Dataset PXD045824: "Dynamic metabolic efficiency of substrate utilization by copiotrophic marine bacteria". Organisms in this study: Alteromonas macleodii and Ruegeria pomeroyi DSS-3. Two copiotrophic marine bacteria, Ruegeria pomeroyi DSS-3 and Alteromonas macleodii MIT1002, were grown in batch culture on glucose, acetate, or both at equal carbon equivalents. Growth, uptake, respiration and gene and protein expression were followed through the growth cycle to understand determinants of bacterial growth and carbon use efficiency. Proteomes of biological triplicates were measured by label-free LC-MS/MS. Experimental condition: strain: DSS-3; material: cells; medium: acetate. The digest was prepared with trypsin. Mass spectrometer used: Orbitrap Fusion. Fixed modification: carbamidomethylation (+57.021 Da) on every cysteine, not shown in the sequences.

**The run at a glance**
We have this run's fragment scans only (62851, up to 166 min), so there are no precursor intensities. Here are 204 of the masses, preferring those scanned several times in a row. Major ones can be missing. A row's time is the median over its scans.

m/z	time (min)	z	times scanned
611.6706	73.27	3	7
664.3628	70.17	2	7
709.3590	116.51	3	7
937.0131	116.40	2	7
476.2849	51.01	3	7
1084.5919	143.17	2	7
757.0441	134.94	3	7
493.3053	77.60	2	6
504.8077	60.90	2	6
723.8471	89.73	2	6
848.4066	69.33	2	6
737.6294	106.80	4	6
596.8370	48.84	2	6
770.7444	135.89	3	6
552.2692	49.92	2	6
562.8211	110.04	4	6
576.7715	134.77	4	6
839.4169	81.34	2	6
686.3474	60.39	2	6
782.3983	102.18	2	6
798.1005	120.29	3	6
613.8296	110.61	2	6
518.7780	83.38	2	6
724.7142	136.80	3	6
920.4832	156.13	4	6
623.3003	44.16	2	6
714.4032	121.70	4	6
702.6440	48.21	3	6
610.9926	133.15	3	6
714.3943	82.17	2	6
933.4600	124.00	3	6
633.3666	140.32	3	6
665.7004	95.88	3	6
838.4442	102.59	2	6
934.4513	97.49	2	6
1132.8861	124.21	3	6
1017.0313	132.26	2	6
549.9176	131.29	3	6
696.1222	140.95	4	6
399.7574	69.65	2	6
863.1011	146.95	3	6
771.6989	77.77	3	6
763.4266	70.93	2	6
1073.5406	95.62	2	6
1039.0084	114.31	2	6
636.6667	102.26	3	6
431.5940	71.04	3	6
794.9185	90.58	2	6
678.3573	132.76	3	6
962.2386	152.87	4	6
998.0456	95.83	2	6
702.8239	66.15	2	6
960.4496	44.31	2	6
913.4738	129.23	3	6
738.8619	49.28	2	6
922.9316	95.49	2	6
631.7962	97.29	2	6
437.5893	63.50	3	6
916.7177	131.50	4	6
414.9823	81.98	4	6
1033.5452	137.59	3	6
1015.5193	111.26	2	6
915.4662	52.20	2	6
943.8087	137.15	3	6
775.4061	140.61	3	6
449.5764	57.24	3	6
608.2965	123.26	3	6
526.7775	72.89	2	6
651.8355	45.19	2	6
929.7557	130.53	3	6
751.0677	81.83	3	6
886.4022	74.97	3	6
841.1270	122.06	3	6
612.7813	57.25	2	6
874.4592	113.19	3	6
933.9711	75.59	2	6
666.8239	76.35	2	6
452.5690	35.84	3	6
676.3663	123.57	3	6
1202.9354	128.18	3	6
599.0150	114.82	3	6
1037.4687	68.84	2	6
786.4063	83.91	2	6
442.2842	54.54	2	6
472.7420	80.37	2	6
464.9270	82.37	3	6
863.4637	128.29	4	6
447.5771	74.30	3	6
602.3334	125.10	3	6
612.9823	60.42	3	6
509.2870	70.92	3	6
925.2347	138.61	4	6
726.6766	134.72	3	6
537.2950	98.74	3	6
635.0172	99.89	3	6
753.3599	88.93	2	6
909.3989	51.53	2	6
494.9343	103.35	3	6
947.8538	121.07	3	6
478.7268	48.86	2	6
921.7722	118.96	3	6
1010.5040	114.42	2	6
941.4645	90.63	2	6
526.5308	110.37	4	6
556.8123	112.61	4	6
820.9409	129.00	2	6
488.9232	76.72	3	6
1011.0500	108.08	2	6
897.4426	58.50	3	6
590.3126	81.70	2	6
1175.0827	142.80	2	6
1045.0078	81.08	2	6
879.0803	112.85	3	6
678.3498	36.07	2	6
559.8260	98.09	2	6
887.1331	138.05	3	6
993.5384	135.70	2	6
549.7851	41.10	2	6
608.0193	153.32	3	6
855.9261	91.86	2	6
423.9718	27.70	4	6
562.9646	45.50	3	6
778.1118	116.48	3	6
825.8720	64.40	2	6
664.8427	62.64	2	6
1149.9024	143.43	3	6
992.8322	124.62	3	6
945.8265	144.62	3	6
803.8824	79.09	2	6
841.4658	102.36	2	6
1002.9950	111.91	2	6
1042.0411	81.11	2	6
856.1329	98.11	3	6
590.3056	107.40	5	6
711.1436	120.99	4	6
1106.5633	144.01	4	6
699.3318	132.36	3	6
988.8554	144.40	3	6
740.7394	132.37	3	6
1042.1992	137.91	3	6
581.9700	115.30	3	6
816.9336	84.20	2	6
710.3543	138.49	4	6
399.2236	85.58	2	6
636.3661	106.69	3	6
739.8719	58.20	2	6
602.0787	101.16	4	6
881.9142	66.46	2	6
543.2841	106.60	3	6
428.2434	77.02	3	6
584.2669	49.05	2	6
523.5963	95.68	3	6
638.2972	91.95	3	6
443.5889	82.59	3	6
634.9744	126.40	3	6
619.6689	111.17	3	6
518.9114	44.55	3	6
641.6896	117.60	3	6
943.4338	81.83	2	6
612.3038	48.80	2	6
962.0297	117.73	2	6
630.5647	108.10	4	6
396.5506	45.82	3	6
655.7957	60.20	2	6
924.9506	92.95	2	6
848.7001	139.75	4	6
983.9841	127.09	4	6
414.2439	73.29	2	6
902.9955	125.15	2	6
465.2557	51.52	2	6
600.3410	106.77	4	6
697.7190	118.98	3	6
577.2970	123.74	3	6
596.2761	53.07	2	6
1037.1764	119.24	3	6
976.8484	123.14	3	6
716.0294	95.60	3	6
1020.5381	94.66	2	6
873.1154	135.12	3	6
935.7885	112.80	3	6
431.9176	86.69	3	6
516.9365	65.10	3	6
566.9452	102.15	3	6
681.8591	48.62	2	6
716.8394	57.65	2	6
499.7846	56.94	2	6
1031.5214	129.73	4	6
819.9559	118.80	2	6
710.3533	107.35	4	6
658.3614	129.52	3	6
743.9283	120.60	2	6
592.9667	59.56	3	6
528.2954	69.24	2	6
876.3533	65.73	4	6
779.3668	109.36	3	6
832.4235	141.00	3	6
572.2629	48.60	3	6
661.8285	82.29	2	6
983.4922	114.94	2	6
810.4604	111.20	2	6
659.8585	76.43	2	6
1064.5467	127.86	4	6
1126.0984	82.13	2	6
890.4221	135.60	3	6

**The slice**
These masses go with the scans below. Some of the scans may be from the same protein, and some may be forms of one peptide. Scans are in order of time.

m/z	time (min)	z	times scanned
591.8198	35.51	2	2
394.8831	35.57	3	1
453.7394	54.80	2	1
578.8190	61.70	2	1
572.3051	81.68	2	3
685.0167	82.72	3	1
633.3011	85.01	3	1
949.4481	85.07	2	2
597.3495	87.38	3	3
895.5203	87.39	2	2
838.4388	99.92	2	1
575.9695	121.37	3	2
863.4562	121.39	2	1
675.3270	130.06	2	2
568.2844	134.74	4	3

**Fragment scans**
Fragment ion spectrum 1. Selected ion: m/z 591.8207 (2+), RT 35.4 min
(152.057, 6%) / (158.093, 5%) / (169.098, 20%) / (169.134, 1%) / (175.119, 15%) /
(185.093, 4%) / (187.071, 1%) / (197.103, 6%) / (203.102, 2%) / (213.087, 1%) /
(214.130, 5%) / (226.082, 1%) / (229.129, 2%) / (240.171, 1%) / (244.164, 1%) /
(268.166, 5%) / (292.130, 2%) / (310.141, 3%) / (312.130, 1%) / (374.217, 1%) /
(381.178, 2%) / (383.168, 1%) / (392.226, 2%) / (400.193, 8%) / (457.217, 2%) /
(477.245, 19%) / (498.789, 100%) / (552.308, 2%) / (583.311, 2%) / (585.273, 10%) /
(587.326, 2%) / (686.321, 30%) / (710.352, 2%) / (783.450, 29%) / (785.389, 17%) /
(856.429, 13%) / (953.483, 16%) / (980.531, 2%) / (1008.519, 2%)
Call: ADGRPVNVGAAR [almost certain]
Peak labels:
mz,ion
158.093,y1-17
175.119,y1
187.071,b2
214.130,int GR
226.082,b3-18
229.129,y2-17
374.217,y4
383.168,b4-17
392.226,y8^2
400.193,b4
498.789,y10^2
583.311,prec-17^2
587.326,y6
710.352,b7
783.450,y8
980.531,a11
1008.519,b11

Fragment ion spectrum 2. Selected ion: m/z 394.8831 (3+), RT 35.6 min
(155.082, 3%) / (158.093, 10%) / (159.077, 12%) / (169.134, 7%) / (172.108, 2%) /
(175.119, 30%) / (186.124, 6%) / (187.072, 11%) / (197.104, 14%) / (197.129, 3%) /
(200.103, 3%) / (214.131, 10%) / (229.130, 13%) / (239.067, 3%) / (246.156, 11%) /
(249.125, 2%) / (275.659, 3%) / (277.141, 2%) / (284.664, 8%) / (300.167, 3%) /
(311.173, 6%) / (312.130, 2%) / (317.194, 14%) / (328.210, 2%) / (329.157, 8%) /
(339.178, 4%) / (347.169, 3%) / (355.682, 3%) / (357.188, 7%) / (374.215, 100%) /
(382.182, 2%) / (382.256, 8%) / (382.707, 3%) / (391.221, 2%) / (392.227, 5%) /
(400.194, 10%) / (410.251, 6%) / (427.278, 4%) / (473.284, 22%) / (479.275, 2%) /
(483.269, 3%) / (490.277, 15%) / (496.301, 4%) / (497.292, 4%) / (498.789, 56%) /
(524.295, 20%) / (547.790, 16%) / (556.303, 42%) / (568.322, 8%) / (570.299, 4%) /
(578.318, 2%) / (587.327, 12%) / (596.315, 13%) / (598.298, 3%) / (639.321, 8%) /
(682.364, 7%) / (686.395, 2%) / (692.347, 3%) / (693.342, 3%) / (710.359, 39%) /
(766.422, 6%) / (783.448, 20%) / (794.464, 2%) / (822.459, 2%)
Same neutral mass as scan 1, at another charge and at about the same time. Shared peaks include scan 1's b4, b7, y1, y4, y6, y8, y8^2 and y10^2.
Call: ADGRPVNVGAAR [almost certain]
Peak labels:
mz,ion
158.093,y1-17
159.077,a2
169.134,int PV-28
175.119,y1
187.072,b2
197.129,int PV
200.103,int GAA
214.131,int GR
229.130,y2-17
246.156,y2
249.125,b5^2
300.167,y3-17
311.173,int PVN
317.194,y3
329.157,int DGR
347.169,b7-17^2
355.682,b7^2
357.188,y4-17
374.215,y4
382.182,b4-18
392.227,y8^2
400.194,b4
410.251,int GRPV
473.284,y5
490.277,y10-17^2
498.789,y10^2
547.790,y11-17^2
556.303,y11^2
568.322,a6
570.299,y6-17
587.327,y6
596.315,b6
682.364,a7
686.395,y7
692.347,b7-18
710.359,b7
766.422,y8-17
783.448,y8

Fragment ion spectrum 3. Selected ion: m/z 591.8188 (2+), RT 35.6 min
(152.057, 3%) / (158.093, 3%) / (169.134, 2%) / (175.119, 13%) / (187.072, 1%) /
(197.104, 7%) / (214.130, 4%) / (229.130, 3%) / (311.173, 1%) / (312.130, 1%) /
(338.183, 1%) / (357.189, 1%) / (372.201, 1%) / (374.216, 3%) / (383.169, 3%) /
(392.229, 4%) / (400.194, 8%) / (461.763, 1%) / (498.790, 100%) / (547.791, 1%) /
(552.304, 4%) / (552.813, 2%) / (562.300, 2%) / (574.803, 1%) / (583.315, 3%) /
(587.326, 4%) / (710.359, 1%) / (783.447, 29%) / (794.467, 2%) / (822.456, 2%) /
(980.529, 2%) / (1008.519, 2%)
Same precursor as scan 1 and at about the same time. Recurring here: scan 1's b7, b11, y1, y4, y6, y8, y8^2 and y10^2.
Call: ADGRPVNVGAAR [almost certain]
Peak labels:
mz,ion
158.093,y1-17
175.119,y1
187.072,b2
214.130,int GR
229.130,y2-17
311.173,int PVN
357.189,y4-17
372.201,a4
374.216,y4
383.169,b4-17
392.229,y8^2
400.194,b4
461.763,y9-17^2
498.790,y10^2
547.791,y11-17^2
587.326,y6
710.359,b7
783.447,y8
980.529,a11
1008.519,b11

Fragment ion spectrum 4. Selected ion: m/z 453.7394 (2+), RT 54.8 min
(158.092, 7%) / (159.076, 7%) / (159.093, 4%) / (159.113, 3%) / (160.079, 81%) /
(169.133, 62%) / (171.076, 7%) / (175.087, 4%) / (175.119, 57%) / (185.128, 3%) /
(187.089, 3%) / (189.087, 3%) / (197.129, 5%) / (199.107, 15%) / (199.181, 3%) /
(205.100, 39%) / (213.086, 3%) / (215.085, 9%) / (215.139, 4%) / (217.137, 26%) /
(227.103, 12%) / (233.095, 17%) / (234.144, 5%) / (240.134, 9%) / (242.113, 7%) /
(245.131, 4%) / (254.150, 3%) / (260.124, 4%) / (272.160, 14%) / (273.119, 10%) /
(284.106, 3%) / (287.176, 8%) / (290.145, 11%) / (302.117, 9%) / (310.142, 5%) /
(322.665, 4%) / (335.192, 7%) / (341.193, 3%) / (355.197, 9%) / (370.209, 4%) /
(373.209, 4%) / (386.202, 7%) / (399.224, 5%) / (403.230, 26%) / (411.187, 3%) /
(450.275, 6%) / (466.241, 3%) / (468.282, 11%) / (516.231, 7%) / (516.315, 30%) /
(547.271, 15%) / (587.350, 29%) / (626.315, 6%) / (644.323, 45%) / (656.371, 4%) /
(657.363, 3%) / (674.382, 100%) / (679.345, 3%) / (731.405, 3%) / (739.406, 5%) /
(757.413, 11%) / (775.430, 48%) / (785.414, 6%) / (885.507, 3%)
Call: MTSALIDR [almost certain]
Peak labels:
mz,ion
158.092,y1-17
159.076,int SA
171.076,int TS-18
175.119,y1
185.128,int AL
189.087,int TS
205.100,a2
215.085,b2-18
233.095,b2
242.113,int TSA-18
254.150,int SAL-18
260.124,int TSA
272.160,int SAL
273.119,y2-17
290.145,y2
302.117,b3-18
373.209,int TSAL
386.202,y3-17
403.230,y3
516.315,y4
587.350,y5
656.371,y6-18
674.382,y6
757.413,y7-18
775.430,y7
Probable second peptide in the scan: LMPEKLPPDTSK/3 at m/z 452.58, with y2 234.144, b2 245.131, y3 335.192, y5 547.271, y6 644.323, y8 885.507

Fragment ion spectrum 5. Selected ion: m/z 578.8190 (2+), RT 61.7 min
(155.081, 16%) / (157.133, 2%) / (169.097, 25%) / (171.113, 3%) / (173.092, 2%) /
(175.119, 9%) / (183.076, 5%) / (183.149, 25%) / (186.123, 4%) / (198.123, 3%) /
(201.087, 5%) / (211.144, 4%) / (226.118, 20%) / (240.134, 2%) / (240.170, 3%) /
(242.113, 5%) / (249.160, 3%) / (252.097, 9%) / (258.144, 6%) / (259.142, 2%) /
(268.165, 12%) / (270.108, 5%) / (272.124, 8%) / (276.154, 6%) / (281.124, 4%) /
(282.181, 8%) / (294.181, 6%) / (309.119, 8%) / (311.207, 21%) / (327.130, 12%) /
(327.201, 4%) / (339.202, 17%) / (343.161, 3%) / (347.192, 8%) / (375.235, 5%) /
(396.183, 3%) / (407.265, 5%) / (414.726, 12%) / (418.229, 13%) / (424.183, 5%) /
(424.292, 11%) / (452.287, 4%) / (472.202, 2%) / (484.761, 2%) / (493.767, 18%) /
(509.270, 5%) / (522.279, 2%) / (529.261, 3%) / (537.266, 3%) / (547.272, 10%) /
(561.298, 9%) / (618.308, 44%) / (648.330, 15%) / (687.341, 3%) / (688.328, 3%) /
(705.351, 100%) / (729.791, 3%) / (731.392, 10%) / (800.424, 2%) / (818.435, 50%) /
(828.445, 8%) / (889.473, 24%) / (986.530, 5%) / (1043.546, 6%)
Call: LGPALGSGEVTR [almost certain]
Peak labels:
mz,ion
155.081,int GP
169.097,int PA
171.113,b2
175.119,y1
226.118,int GPA
240.134,int LGS-18
240.170,a3
258.144,int LGS
259.142,y2-17
268.165,b3
282.181,int PAL
311.207,a4
339.202,b4
375.235,y3
424.292,a5
452.287,b5
484.761,y10-18^2
493.767,y10^2
522.279,y11^2
561.298,y5
648.330,y6
687.341,y7-18
688.328,y7-17
705.351,y7
800.424,y8-18
818.435,y8
889.473,y9
986.530,y10
1043.546,y11

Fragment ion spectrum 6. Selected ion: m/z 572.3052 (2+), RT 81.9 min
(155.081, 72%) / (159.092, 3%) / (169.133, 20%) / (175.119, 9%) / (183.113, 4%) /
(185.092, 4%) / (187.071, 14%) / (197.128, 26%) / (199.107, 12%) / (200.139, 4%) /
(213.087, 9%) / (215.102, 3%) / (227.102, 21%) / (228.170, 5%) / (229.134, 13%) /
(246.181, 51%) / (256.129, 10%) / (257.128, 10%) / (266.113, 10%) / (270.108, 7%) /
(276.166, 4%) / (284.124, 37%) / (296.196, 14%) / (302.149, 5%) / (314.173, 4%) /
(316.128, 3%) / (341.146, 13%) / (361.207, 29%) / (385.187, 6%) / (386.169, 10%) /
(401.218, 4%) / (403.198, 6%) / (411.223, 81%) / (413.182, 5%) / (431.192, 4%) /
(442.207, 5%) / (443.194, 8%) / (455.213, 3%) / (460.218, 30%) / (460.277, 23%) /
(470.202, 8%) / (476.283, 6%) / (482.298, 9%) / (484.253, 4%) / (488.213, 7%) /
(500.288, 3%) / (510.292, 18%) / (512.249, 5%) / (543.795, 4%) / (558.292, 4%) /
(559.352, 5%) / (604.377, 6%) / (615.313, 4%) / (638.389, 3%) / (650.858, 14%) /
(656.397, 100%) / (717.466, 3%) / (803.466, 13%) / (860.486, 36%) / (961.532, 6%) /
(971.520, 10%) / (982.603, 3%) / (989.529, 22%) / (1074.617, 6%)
Call: GPEGFPVVDVK [almost certain]
Peak labels:
mz,ion
155.081,b2
169.133,int PV-28
187.071,int EG
197.128,int PV
199.107,int PE-28
215.102,int VD
227.102,int PE
228.170,y2-18
246.181,y2
256.129,a3
266.113,b3-18
284.124,b3
296.196,int PVV
302.149,int GFP
314.173,int VVD
341.146,b4
361.207,y3
401.218,int GFPV
411.223,int PVVD
431.192,int PEGF
460.218,a5
460.277,y4
470.202,b5-18
488.213,b5
510.292,int PVVDV
543.795,y10^2
638.389,y6-18
656.397,y6
803.466,y7
860.486,y8
971.520,y9-18
989.529,y9
Probable second peptide in the scan: AAGPDPELDELKTSIR/3 at m/z 571.30, with y1 175.119, y4 476.283, y5 604.377, y8 961.532, y9 1074.617

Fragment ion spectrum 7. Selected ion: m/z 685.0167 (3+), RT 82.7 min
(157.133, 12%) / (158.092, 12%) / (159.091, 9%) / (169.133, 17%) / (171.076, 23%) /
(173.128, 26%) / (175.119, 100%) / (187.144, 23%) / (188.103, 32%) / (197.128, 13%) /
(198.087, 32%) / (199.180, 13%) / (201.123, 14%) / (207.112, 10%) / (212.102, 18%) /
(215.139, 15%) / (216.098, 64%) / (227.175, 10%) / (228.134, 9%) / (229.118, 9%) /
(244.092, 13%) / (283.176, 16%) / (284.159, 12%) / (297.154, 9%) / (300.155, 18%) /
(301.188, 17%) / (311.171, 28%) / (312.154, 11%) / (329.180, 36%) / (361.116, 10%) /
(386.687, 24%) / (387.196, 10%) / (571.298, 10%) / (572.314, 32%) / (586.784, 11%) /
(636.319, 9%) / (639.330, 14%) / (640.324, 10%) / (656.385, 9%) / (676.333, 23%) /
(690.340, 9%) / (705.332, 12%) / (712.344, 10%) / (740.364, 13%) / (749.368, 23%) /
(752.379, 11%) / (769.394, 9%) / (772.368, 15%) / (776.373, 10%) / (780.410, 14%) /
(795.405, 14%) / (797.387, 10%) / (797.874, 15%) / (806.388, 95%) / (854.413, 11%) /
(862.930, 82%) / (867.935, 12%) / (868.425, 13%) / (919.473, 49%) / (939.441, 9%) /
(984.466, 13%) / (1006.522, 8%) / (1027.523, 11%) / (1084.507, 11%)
Call: NTLLNEPVATLDDRNPDR [almost certain]
Peak labels:
mz,ion
158.092,y1-17
169.133,int PV-28
175.119,y1
187.144,int TL-28
188.103,a2
197.128,int PV
198.087,b2-18
199.180,int LL-28
201.123,int LD-28
212.102,int NP
215.139,int TL
216.098,b2
227.175,int LL
228.134,int LN
229.118,int LD
244.092,int NE
301.188,a3
311.171,b3-18
312.154,b3-17
329.180,b3
386.687,y6^2
387.196,y3
586.784,y10^2
636.319,y11^2
639.330,y5-18
676.333,y12-17^2
740.364,y13-18^2
749.368,y13^2
772.368,y6
797.387,y14-18^2
797.874,y14-17^2
806.388,y14^2
854.413,y15-17^2
862.930,y15^2
919.473,y16^2
1084.507,y9-17

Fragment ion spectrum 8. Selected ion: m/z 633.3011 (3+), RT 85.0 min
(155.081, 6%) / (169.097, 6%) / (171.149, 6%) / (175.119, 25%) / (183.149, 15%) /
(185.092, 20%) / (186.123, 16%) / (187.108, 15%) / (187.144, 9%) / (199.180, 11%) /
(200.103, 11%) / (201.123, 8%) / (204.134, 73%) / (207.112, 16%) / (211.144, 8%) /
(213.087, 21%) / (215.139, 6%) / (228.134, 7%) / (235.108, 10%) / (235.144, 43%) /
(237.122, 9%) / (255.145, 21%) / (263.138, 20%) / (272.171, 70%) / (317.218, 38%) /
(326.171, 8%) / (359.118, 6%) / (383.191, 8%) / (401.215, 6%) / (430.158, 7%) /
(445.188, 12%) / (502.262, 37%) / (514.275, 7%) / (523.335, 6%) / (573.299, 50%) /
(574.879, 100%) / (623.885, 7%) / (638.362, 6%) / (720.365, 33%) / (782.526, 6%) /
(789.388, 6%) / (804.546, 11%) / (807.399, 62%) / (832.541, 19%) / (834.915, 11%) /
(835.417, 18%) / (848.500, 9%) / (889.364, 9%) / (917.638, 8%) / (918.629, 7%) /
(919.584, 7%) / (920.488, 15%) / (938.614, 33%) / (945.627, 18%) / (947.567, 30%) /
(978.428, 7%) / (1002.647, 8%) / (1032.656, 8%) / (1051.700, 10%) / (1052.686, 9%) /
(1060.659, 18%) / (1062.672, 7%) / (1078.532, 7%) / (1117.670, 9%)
Call: YVAQDDQSALSFATEPR [almost certain]
Peak labels:
mz,ion
175.119,y1
235.144,a2
255.145,y2-17
263.138,b2
272.171,y2
359.118,int QDD
401.215,y3
430.158,int AQDD
502.262,y4
573.299,y5
720.365,y6
789.388,y7-18
807.399,y7
889.364,b8-18
920.488,y8

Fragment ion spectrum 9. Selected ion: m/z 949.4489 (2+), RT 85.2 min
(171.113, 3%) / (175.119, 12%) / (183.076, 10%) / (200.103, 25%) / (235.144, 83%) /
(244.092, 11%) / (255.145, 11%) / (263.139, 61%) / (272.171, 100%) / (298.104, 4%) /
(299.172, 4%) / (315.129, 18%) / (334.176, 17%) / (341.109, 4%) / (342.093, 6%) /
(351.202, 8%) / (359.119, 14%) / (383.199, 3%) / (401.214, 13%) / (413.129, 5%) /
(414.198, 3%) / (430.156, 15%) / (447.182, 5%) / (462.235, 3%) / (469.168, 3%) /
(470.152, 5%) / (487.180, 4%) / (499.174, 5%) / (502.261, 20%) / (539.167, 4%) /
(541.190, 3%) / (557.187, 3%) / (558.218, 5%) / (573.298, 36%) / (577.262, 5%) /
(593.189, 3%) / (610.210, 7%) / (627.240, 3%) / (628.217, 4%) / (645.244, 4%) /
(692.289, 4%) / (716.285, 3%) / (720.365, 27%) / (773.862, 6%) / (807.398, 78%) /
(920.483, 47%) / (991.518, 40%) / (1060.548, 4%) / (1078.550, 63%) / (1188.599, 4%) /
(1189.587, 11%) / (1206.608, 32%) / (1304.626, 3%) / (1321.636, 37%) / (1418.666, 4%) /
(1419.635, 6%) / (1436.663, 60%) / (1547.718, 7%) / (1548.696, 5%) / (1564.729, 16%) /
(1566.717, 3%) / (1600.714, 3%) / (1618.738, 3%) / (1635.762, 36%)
The same neutral mass as scan 8, at another charge and at about the same time. Recurring here: scan 8's y1, y2, y3, y4, y5, y6, y7 and y8.
Call: YVAQDDQSALSFATEPR [almost certain]
Peak labels:
mz,ion
171.113,int VA
175.119,y1
200.103,int AQ
235.144,a2
244.092,int QD
255.145,y2-17
263.139,b2
272.171,y2
299.172,int VAQ
315.129,int AQD
334.176,b3
359.119,int QDD
383.199,y3-18
401.214,y3
414.198,int VAQD
430.156,int AQDD
462.235,b4
487.180,int QDDQ
502.261,y4
573.298,y5
577.262,b5
692.289,b6
720.365,y6
773.862,y14-18^2
807.398,y7
920.483,y8
991.518,y9
1060.548,y10-18
1078.550,y10
1188.599,y11-18
1189.587,y11-17
1206.608,y11
1321.636,y12
1419.635,y13-17
1436.663,y13
1564.729,y14
1618.738,y15-17
1635.762,y15

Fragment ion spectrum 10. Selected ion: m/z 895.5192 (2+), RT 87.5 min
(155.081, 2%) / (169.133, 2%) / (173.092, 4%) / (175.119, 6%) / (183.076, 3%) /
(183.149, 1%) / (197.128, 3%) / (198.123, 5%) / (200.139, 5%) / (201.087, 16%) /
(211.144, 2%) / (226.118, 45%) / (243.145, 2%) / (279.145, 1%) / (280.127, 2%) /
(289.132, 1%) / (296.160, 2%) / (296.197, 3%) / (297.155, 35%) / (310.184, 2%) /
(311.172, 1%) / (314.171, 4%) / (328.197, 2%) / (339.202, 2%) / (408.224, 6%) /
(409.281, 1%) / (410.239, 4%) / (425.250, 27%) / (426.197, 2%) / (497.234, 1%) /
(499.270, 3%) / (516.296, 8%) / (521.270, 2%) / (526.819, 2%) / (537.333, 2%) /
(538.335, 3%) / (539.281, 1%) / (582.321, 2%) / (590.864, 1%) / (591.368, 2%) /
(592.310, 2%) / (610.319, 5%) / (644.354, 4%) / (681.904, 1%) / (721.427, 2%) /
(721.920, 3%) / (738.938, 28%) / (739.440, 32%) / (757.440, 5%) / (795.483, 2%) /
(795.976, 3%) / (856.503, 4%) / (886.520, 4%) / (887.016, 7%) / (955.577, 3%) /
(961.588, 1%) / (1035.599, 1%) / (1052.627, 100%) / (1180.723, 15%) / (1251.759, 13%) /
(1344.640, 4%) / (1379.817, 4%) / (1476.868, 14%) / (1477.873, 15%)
Call: EALPQAKPVVLQPIMR [almost certain]
Peak labels:
mz,ion
169.133,int PV-28
173.092,a2
175.119,y1
183.076,b2-18
183.149,int LP-28
197.128,int PV
198.123,int PQ-28
200.139,int AK
201.087,b2
211.144,int LP
226.118,int PQ
289.132,y2-17
296.160,b3-18
296.197,int PVV
297.155,int PQA
314.171,b3
328.197,int QAK
339.202,int LPQ
409.281,int PVVL
410.239,int ALPQ
425.250,int PQAK
499.270,y4-17
516.296,y4
521.270,b5-18
526.819,y9^2
539.281,b5
582.321,a6
590.864,y10^2
591.368,y10^2 13C
592.310,b6-18
610.319,b6
644.354,y5
681.904,y12-17^2
738.938,y13^2
739.440,y13^2 13C
757.440,y6
795.483,y14^2
856.503,y7
886.520,prec-18^2
887.016,prec-17^2
955.577,y8
1035.599,y9-17
1052.627,y9
1180.723,y10
1251.759,y11
1379.817,y12
1476.868,y13
1477.873,y13 13C

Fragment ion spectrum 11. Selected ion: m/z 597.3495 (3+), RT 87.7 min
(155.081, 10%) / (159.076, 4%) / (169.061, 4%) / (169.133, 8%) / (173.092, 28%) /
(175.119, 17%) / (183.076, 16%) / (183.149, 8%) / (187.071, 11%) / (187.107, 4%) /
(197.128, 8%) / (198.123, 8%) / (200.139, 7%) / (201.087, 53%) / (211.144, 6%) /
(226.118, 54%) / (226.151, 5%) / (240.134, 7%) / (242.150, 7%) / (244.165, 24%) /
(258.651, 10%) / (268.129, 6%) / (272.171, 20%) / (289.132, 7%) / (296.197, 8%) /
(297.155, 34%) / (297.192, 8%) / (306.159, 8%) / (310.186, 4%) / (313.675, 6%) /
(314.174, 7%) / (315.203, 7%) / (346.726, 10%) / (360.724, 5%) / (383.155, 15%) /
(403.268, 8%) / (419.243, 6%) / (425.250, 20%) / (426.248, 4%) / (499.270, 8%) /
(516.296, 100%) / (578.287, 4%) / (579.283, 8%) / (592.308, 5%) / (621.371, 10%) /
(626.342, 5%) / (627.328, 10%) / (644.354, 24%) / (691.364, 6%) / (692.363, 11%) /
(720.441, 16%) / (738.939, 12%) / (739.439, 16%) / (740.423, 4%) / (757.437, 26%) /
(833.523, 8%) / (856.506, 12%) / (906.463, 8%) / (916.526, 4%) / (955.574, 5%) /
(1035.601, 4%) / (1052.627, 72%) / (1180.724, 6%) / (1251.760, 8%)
Same neutral mass as scan 10, at another charge and at about the same time. Shared peaks include that scan's y5, y6, y7, y8, y9, y10, y11 and y13^2.
Call: EALPQAKPVVLQPIMR [almost certain]
Peak labels:
mz,ion
169.133,int PV-28
173.092,a2
175.119,y1
183.076,b2-18
183.149,int LP-28
197.128,int PV
198.123,int PQ-28
200.139,int AK
201.087,b2
211.144,int LP
226.118,int PQ
242.150,int LQ
258.651,y4^2
289.132,y2-17
296.197,int PVV
297.155,int PQA
297.192,int AKP
306.159,y2
314.174,b3
419.243,y3
425.250,int PQAK
499.270,y4-17
516.296,y4
592.308,b6-18
621.371,int PQAKPV
627.328,y5-17
644.354,y5
738.939,y13^2
739.439,y13^2 13C
757.437,y6
856.506,y7
916.526,b9-18
955.574,y8
1035.601,y9-17
1052.627,y9
1180.724,y10
1251.760,y11

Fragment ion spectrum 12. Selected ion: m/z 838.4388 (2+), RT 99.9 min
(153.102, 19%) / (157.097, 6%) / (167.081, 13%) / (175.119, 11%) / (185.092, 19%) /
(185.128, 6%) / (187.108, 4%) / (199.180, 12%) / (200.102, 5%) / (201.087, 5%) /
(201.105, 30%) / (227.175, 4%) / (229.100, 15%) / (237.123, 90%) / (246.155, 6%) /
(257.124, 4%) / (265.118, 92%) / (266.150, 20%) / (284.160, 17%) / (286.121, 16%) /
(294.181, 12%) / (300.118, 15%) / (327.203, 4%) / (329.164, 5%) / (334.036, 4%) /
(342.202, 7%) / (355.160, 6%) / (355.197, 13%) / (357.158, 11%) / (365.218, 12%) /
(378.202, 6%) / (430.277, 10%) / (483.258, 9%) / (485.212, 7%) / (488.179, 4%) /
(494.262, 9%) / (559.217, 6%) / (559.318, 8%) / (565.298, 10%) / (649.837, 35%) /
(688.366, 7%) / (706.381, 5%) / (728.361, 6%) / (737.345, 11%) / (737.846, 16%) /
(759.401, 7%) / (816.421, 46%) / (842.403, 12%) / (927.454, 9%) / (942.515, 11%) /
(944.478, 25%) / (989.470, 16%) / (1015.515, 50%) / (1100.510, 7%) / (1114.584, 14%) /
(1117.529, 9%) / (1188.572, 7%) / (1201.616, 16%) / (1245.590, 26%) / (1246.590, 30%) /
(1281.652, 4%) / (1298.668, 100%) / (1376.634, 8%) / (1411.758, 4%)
Call: TYIPSVAQGAEEALAR [almost certain]
Peak labels:
mz,ion
157.097,int PS-28
167.081,int PS-18
175.119,y1
185.092,int PS
185.128,int AL
187.108,int SV
200.102,int AQ
201.087,int AE
237.123,a2
246.155,y2
257.124,int AQG
265.118,b2
266.150,int PSV-18
284.160,int PSV
355.197,int PSVA
378.202,b3
430.277,y4
483.258,int PSVAQ
559.318,y5
649.837,y13^2
688.366,y6
706.381,y14^2
759.401,y7
816.421,y8
927.454,y9-17
944.478,y9
1015.515,y10
1114.584,y11
1201.616,y12
1246.590,b12
1281.652,y13-17
1298.668,y13
1411.758,y14
Probable second peptide in the scan: SDPMGAQFNYAEAFK/2 at m/z 838.37, with y2 294.181, b3 300.118, y3 365.218, b5 488.179, y4 494.262, b6 559.217, y5 565.298, y6 728.361, y7 842.403, y8 989.470, y9 1117.529, y10 1188.572, y11 1245.590, y12 1376.634

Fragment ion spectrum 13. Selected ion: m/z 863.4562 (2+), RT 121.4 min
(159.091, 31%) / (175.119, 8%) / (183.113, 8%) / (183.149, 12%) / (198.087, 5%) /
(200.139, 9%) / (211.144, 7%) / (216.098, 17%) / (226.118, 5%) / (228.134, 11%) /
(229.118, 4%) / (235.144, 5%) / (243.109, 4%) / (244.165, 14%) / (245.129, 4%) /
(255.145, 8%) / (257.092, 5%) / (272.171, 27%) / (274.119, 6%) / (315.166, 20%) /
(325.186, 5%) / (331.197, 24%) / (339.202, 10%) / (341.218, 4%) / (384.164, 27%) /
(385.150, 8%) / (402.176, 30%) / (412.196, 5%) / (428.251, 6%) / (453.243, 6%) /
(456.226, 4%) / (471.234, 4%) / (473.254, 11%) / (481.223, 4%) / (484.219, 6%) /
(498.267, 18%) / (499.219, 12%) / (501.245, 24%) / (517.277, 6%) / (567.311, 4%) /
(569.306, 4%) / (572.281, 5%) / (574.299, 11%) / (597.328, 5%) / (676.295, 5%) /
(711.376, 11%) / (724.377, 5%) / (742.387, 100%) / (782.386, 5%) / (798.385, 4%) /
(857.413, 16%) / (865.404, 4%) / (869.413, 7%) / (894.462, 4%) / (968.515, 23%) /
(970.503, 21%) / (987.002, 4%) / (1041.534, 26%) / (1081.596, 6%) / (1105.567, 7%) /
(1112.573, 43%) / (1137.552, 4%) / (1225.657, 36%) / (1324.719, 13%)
Call: WSQVIAALDPAGWSPK [highly likely]
Peak labels:
mz,ion
159.091,immonium W
198.087,int SQ-18
200.139,int QV-28
216.098,int SQ
226.118,int PAG
228.134,int QV
229.118,int LD
244.165,y2
274.119,b2
315.166,int SQV
331.197,y3
341.218,int QVI
384.164,b3-18
385.150,b3-17
402.176,b3
412.196,int PAGW
428.251,int SQVI
473.254,a4
484.219,b4-17
501.245,b4
517.277,y4
574.299,y5
724.377,y7-18
742.387,y7
857.413,y8
970.503,y9
1041.534,y10
1112.573,y11
1225.657,y12
1324.719,y13

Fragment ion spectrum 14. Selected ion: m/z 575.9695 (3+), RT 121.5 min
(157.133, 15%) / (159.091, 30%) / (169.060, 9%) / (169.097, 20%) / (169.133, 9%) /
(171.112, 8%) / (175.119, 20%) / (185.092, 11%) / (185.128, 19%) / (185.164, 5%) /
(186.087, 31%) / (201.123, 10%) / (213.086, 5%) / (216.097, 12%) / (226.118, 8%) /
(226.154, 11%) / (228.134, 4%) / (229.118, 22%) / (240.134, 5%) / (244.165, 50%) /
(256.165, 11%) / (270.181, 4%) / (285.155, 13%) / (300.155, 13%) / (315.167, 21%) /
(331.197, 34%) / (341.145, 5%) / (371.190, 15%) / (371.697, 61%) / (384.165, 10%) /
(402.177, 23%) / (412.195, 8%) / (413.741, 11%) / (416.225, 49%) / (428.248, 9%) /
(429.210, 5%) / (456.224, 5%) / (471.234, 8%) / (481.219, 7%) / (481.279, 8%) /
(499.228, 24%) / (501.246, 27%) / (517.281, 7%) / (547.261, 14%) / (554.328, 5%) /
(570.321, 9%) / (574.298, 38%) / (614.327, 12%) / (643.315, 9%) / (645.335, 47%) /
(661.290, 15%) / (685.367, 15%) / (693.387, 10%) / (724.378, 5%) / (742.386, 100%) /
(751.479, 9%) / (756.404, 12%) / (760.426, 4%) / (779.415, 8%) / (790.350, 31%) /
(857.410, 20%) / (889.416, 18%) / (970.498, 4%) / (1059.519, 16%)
Same neutral mass as scan 13, at another charge and at about the same time. Recurring here: that scan's b4, y2, y3, y4, y5, y7, y8 and y9.
Call: WSQVIAALDPAGWSPK [almost certain]
Peak labels:
mz,ion
157.133,int IA-28
159.091,immonium W
169.097,int PA
185.092,int SP
185.128,int IA
201.123,int LD-28
213.086,int DP
216.097,int SQ
226.118,int PAG
226.154,y2-18
228.134,int QV
229.118,int LD
244.165,y2
256.165,int IAA
300.155,int ALD
315.167,int SQV
331.197,y3
341.145,int DPAG
371.190,int AALD
371.697,y7^2
384.165,b3-18
402.177,b3
412.195,int PAGW
428.248,int SQVI
429.210,y8^2
499.228,int PAGWS
501.246,b4
517.281,y4
574.298,y5
614.327,b5
645.335,y6
685.367,b6
724.378,y7-18
742.386,y7
756.404,b7
857.410,y8
970.498,y9

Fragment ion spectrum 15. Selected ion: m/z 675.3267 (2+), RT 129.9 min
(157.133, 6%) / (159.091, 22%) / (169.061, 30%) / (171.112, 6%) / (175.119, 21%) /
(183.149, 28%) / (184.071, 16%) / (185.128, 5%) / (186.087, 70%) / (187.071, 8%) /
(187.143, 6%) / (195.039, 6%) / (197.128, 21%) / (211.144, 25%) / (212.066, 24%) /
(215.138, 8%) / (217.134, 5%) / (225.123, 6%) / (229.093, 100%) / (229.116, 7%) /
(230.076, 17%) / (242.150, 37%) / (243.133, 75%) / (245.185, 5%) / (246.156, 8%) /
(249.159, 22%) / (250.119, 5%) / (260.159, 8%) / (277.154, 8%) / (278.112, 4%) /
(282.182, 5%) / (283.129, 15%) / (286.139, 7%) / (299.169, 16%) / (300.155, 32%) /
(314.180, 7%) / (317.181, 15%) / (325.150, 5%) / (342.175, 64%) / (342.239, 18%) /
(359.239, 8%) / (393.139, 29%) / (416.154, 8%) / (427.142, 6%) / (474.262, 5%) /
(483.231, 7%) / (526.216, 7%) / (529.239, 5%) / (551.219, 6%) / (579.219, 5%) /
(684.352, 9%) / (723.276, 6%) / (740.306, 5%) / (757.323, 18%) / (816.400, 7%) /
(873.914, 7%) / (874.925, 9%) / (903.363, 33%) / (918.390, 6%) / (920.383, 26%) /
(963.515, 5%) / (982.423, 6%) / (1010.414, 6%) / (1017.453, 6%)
Call: NNLWDNYLGQL [almost certain]
Peak labels:
mz,ion
159.091,immonium W
171.112,int LG
186.087,int GQ
212.066,b2-17
229.093,b2
230.076,int DN
242.150,y2-18
243.133,y2-17
249.159,int YL-28
250.119,int NY-28
260.159,y2
277.154,int YL
278.112,int NY
299.169,y3-18
300.155,y3-17
314.180,a3
317.181,y3
325.150,b3-17
342.175,b3
393.139,int DNY
416.154,int WDN
529.239,int NLWD
579.219,int WDNY
757.323,b6
903.363,b7-17
920.383,b7

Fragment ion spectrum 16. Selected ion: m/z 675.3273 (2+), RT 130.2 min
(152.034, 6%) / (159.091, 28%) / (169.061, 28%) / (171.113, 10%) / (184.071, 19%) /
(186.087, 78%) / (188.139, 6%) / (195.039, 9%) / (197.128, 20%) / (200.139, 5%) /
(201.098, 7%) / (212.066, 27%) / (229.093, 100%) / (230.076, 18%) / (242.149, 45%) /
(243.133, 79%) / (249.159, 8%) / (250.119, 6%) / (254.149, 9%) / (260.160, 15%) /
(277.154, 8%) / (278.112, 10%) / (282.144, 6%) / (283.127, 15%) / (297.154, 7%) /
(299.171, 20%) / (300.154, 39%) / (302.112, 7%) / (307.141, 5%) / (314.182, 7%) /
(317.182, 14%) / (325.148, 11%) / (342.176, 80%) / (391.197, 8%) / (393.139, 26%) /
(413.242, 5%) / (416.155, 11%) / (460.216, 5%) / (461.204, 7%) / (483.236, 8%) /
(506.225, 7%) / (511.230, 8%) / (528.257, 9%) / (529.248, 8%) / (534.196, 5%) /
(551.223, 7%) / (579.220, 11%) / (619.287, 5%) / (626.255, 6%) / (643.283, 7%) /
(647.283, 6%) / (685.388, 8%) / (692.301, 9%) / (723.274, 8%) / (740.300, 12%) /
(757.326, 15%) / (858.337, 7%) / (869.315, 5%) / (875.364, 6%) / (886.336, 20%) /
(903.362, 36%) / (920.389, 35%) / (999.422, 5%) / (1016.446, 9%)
Same precursor as scan 15 and at about the same time. Shared peaks include that scan's b2, b3, b6, b7, y2 and y3.
Call: NNLWDNYLGQL [almost certain]
Peak labels:
mz,ion
159.091,immonium W
171.113,int LG
186.087,int GQ
201.098,a2
212.066,b2-17
229.093,b2
230.076,int DN
242.149,y2-18
243.133,y2-17
249.159,int YL-28
250.119,int NY-28
260.160,y2
277.154,int YL
278.112,int NY
299.171,y3-18
300.154,y3-17
302.112,int WD
314.182,a3
317.182,y3
325.148,b3-17
342.176,b3
391.197,int NYL
393.139,int DNY
413.242,y4-17
416.155,int WDN
506.225,int DNYL
511.230,b4-17
528.257,b4
579.220,int WDNY
626.255,b5-17
643.283,b5
740.300,b6-17
757.326,b6
903.362,b7-17
920.389,b7
1016.446,b8-17

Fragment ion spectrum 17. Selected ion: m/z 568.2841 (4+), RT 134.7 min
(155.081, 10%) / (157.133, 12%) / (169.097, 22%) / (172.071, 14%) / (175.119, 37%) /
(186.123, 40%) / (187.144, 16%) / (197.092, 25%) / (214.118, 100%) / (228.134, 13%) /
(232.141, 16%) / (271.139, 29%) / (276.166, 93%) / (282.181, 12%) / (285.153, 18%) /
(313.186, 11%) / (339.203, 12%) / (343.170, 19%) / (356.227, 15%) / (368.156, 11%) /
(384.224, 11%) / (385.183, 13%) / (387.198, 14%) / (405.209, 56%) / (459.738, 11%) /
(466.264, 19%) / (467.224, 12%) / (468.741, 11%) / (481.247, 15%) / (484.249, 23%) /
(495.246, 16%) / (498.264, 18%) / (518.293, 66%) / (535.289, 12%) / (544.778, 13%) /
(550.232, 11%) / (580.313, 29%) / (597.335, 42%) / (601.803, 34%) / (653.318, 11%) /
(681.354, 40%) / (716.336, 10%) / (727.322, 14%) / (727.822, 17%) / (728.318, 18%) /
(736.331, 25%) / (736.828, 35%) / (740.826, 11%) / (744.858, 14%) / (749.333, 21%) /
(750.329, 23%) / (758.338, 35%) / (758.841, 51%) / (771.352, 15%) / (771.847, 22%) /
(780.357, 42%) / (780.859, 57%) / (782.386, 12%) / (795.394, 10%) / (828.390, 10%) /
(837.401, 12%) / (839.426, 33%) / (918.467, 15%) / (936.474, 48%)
Call: AQLGNETFKSFRWWNETR [highly likely]
Peak labels:
mz,ion
175.119,y1
276.166,y2
285.153,int LGN
313.186,b3
387.198,y3-18
405.209,y3
467.224,b5-17
484.249,b5
653.318,y15^3
681.354,b12-18^2

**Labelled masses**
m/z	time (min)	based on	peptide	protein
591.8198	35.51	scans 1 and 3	ADGRPVNVGAAR	FAD binding domain protein (Q5LLD5)
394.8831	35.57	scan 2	ADGRPVNVGAAR	FAD binding domain protein (Q5LLD5)
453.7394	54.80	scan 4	MTSALIDR	FAD binding domain protein (Q5LLD5)
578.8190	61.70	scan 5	LGPALGSGEVTR	FAD binding domain protein (Q5LLD5)
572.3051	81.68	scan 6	GPEGFPVVDVK	Elongation factor G (Q5LMN0)
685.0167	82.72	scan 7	NTLLNEPVATLDDRNPDR	FAD binding domain protein (Q5LLD5)
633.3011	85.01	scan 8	YVAQDDQSALSFATEPR	FAD binding domain protein (Q5LLD5)
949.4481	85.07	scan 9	YVAQDDQSALSFATEPR	FAD binding domain protein (Q5LLD5)
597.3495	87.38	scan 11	EALPQAKPVVLQPIMR	Elongation factor G (Q5LMN0)
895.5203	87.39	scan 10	EALPQAKPVVLQPIMR	Elongation factor G (Q5LMN0)
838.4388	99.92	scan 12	TYIPSVAQGAEEALAR	Elongation factor G (Q5LMN0)
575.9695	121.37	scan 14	WSQVIAALDPAGWSPK	FAD binding domain protein (Q5LLD5)
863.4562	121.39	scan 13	WSQVIAALDPAGWSPK	FAD binding domain protein (Q5LLD5)
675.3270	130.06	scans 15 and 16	NNLWDNYLGQL	FAD binding domain protein (Q5LLD5)
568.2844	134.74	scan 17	AQLGNETFKSFRWWNETR	FAD binding domain protein (Q5LLD5)

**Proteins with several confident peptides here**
- Scans 1, 2, 3, 4, 5, 7, 8, 9, 13, 14, 15, 16 and 17: 8 peptides of FAD binding domain protein (SPOA0093, Q5LLD5). These scans cover residues 85-96, 135-150, 308-355, 394-410, 432-439 and 485-495 of its 495 residues.
- Scans 6, 10, 11 and 12: 3 peptides of Elongation factor G (SPO3533, Q5LMN0). These scans cover residues 509-535 and 563-578 of its 668 residues.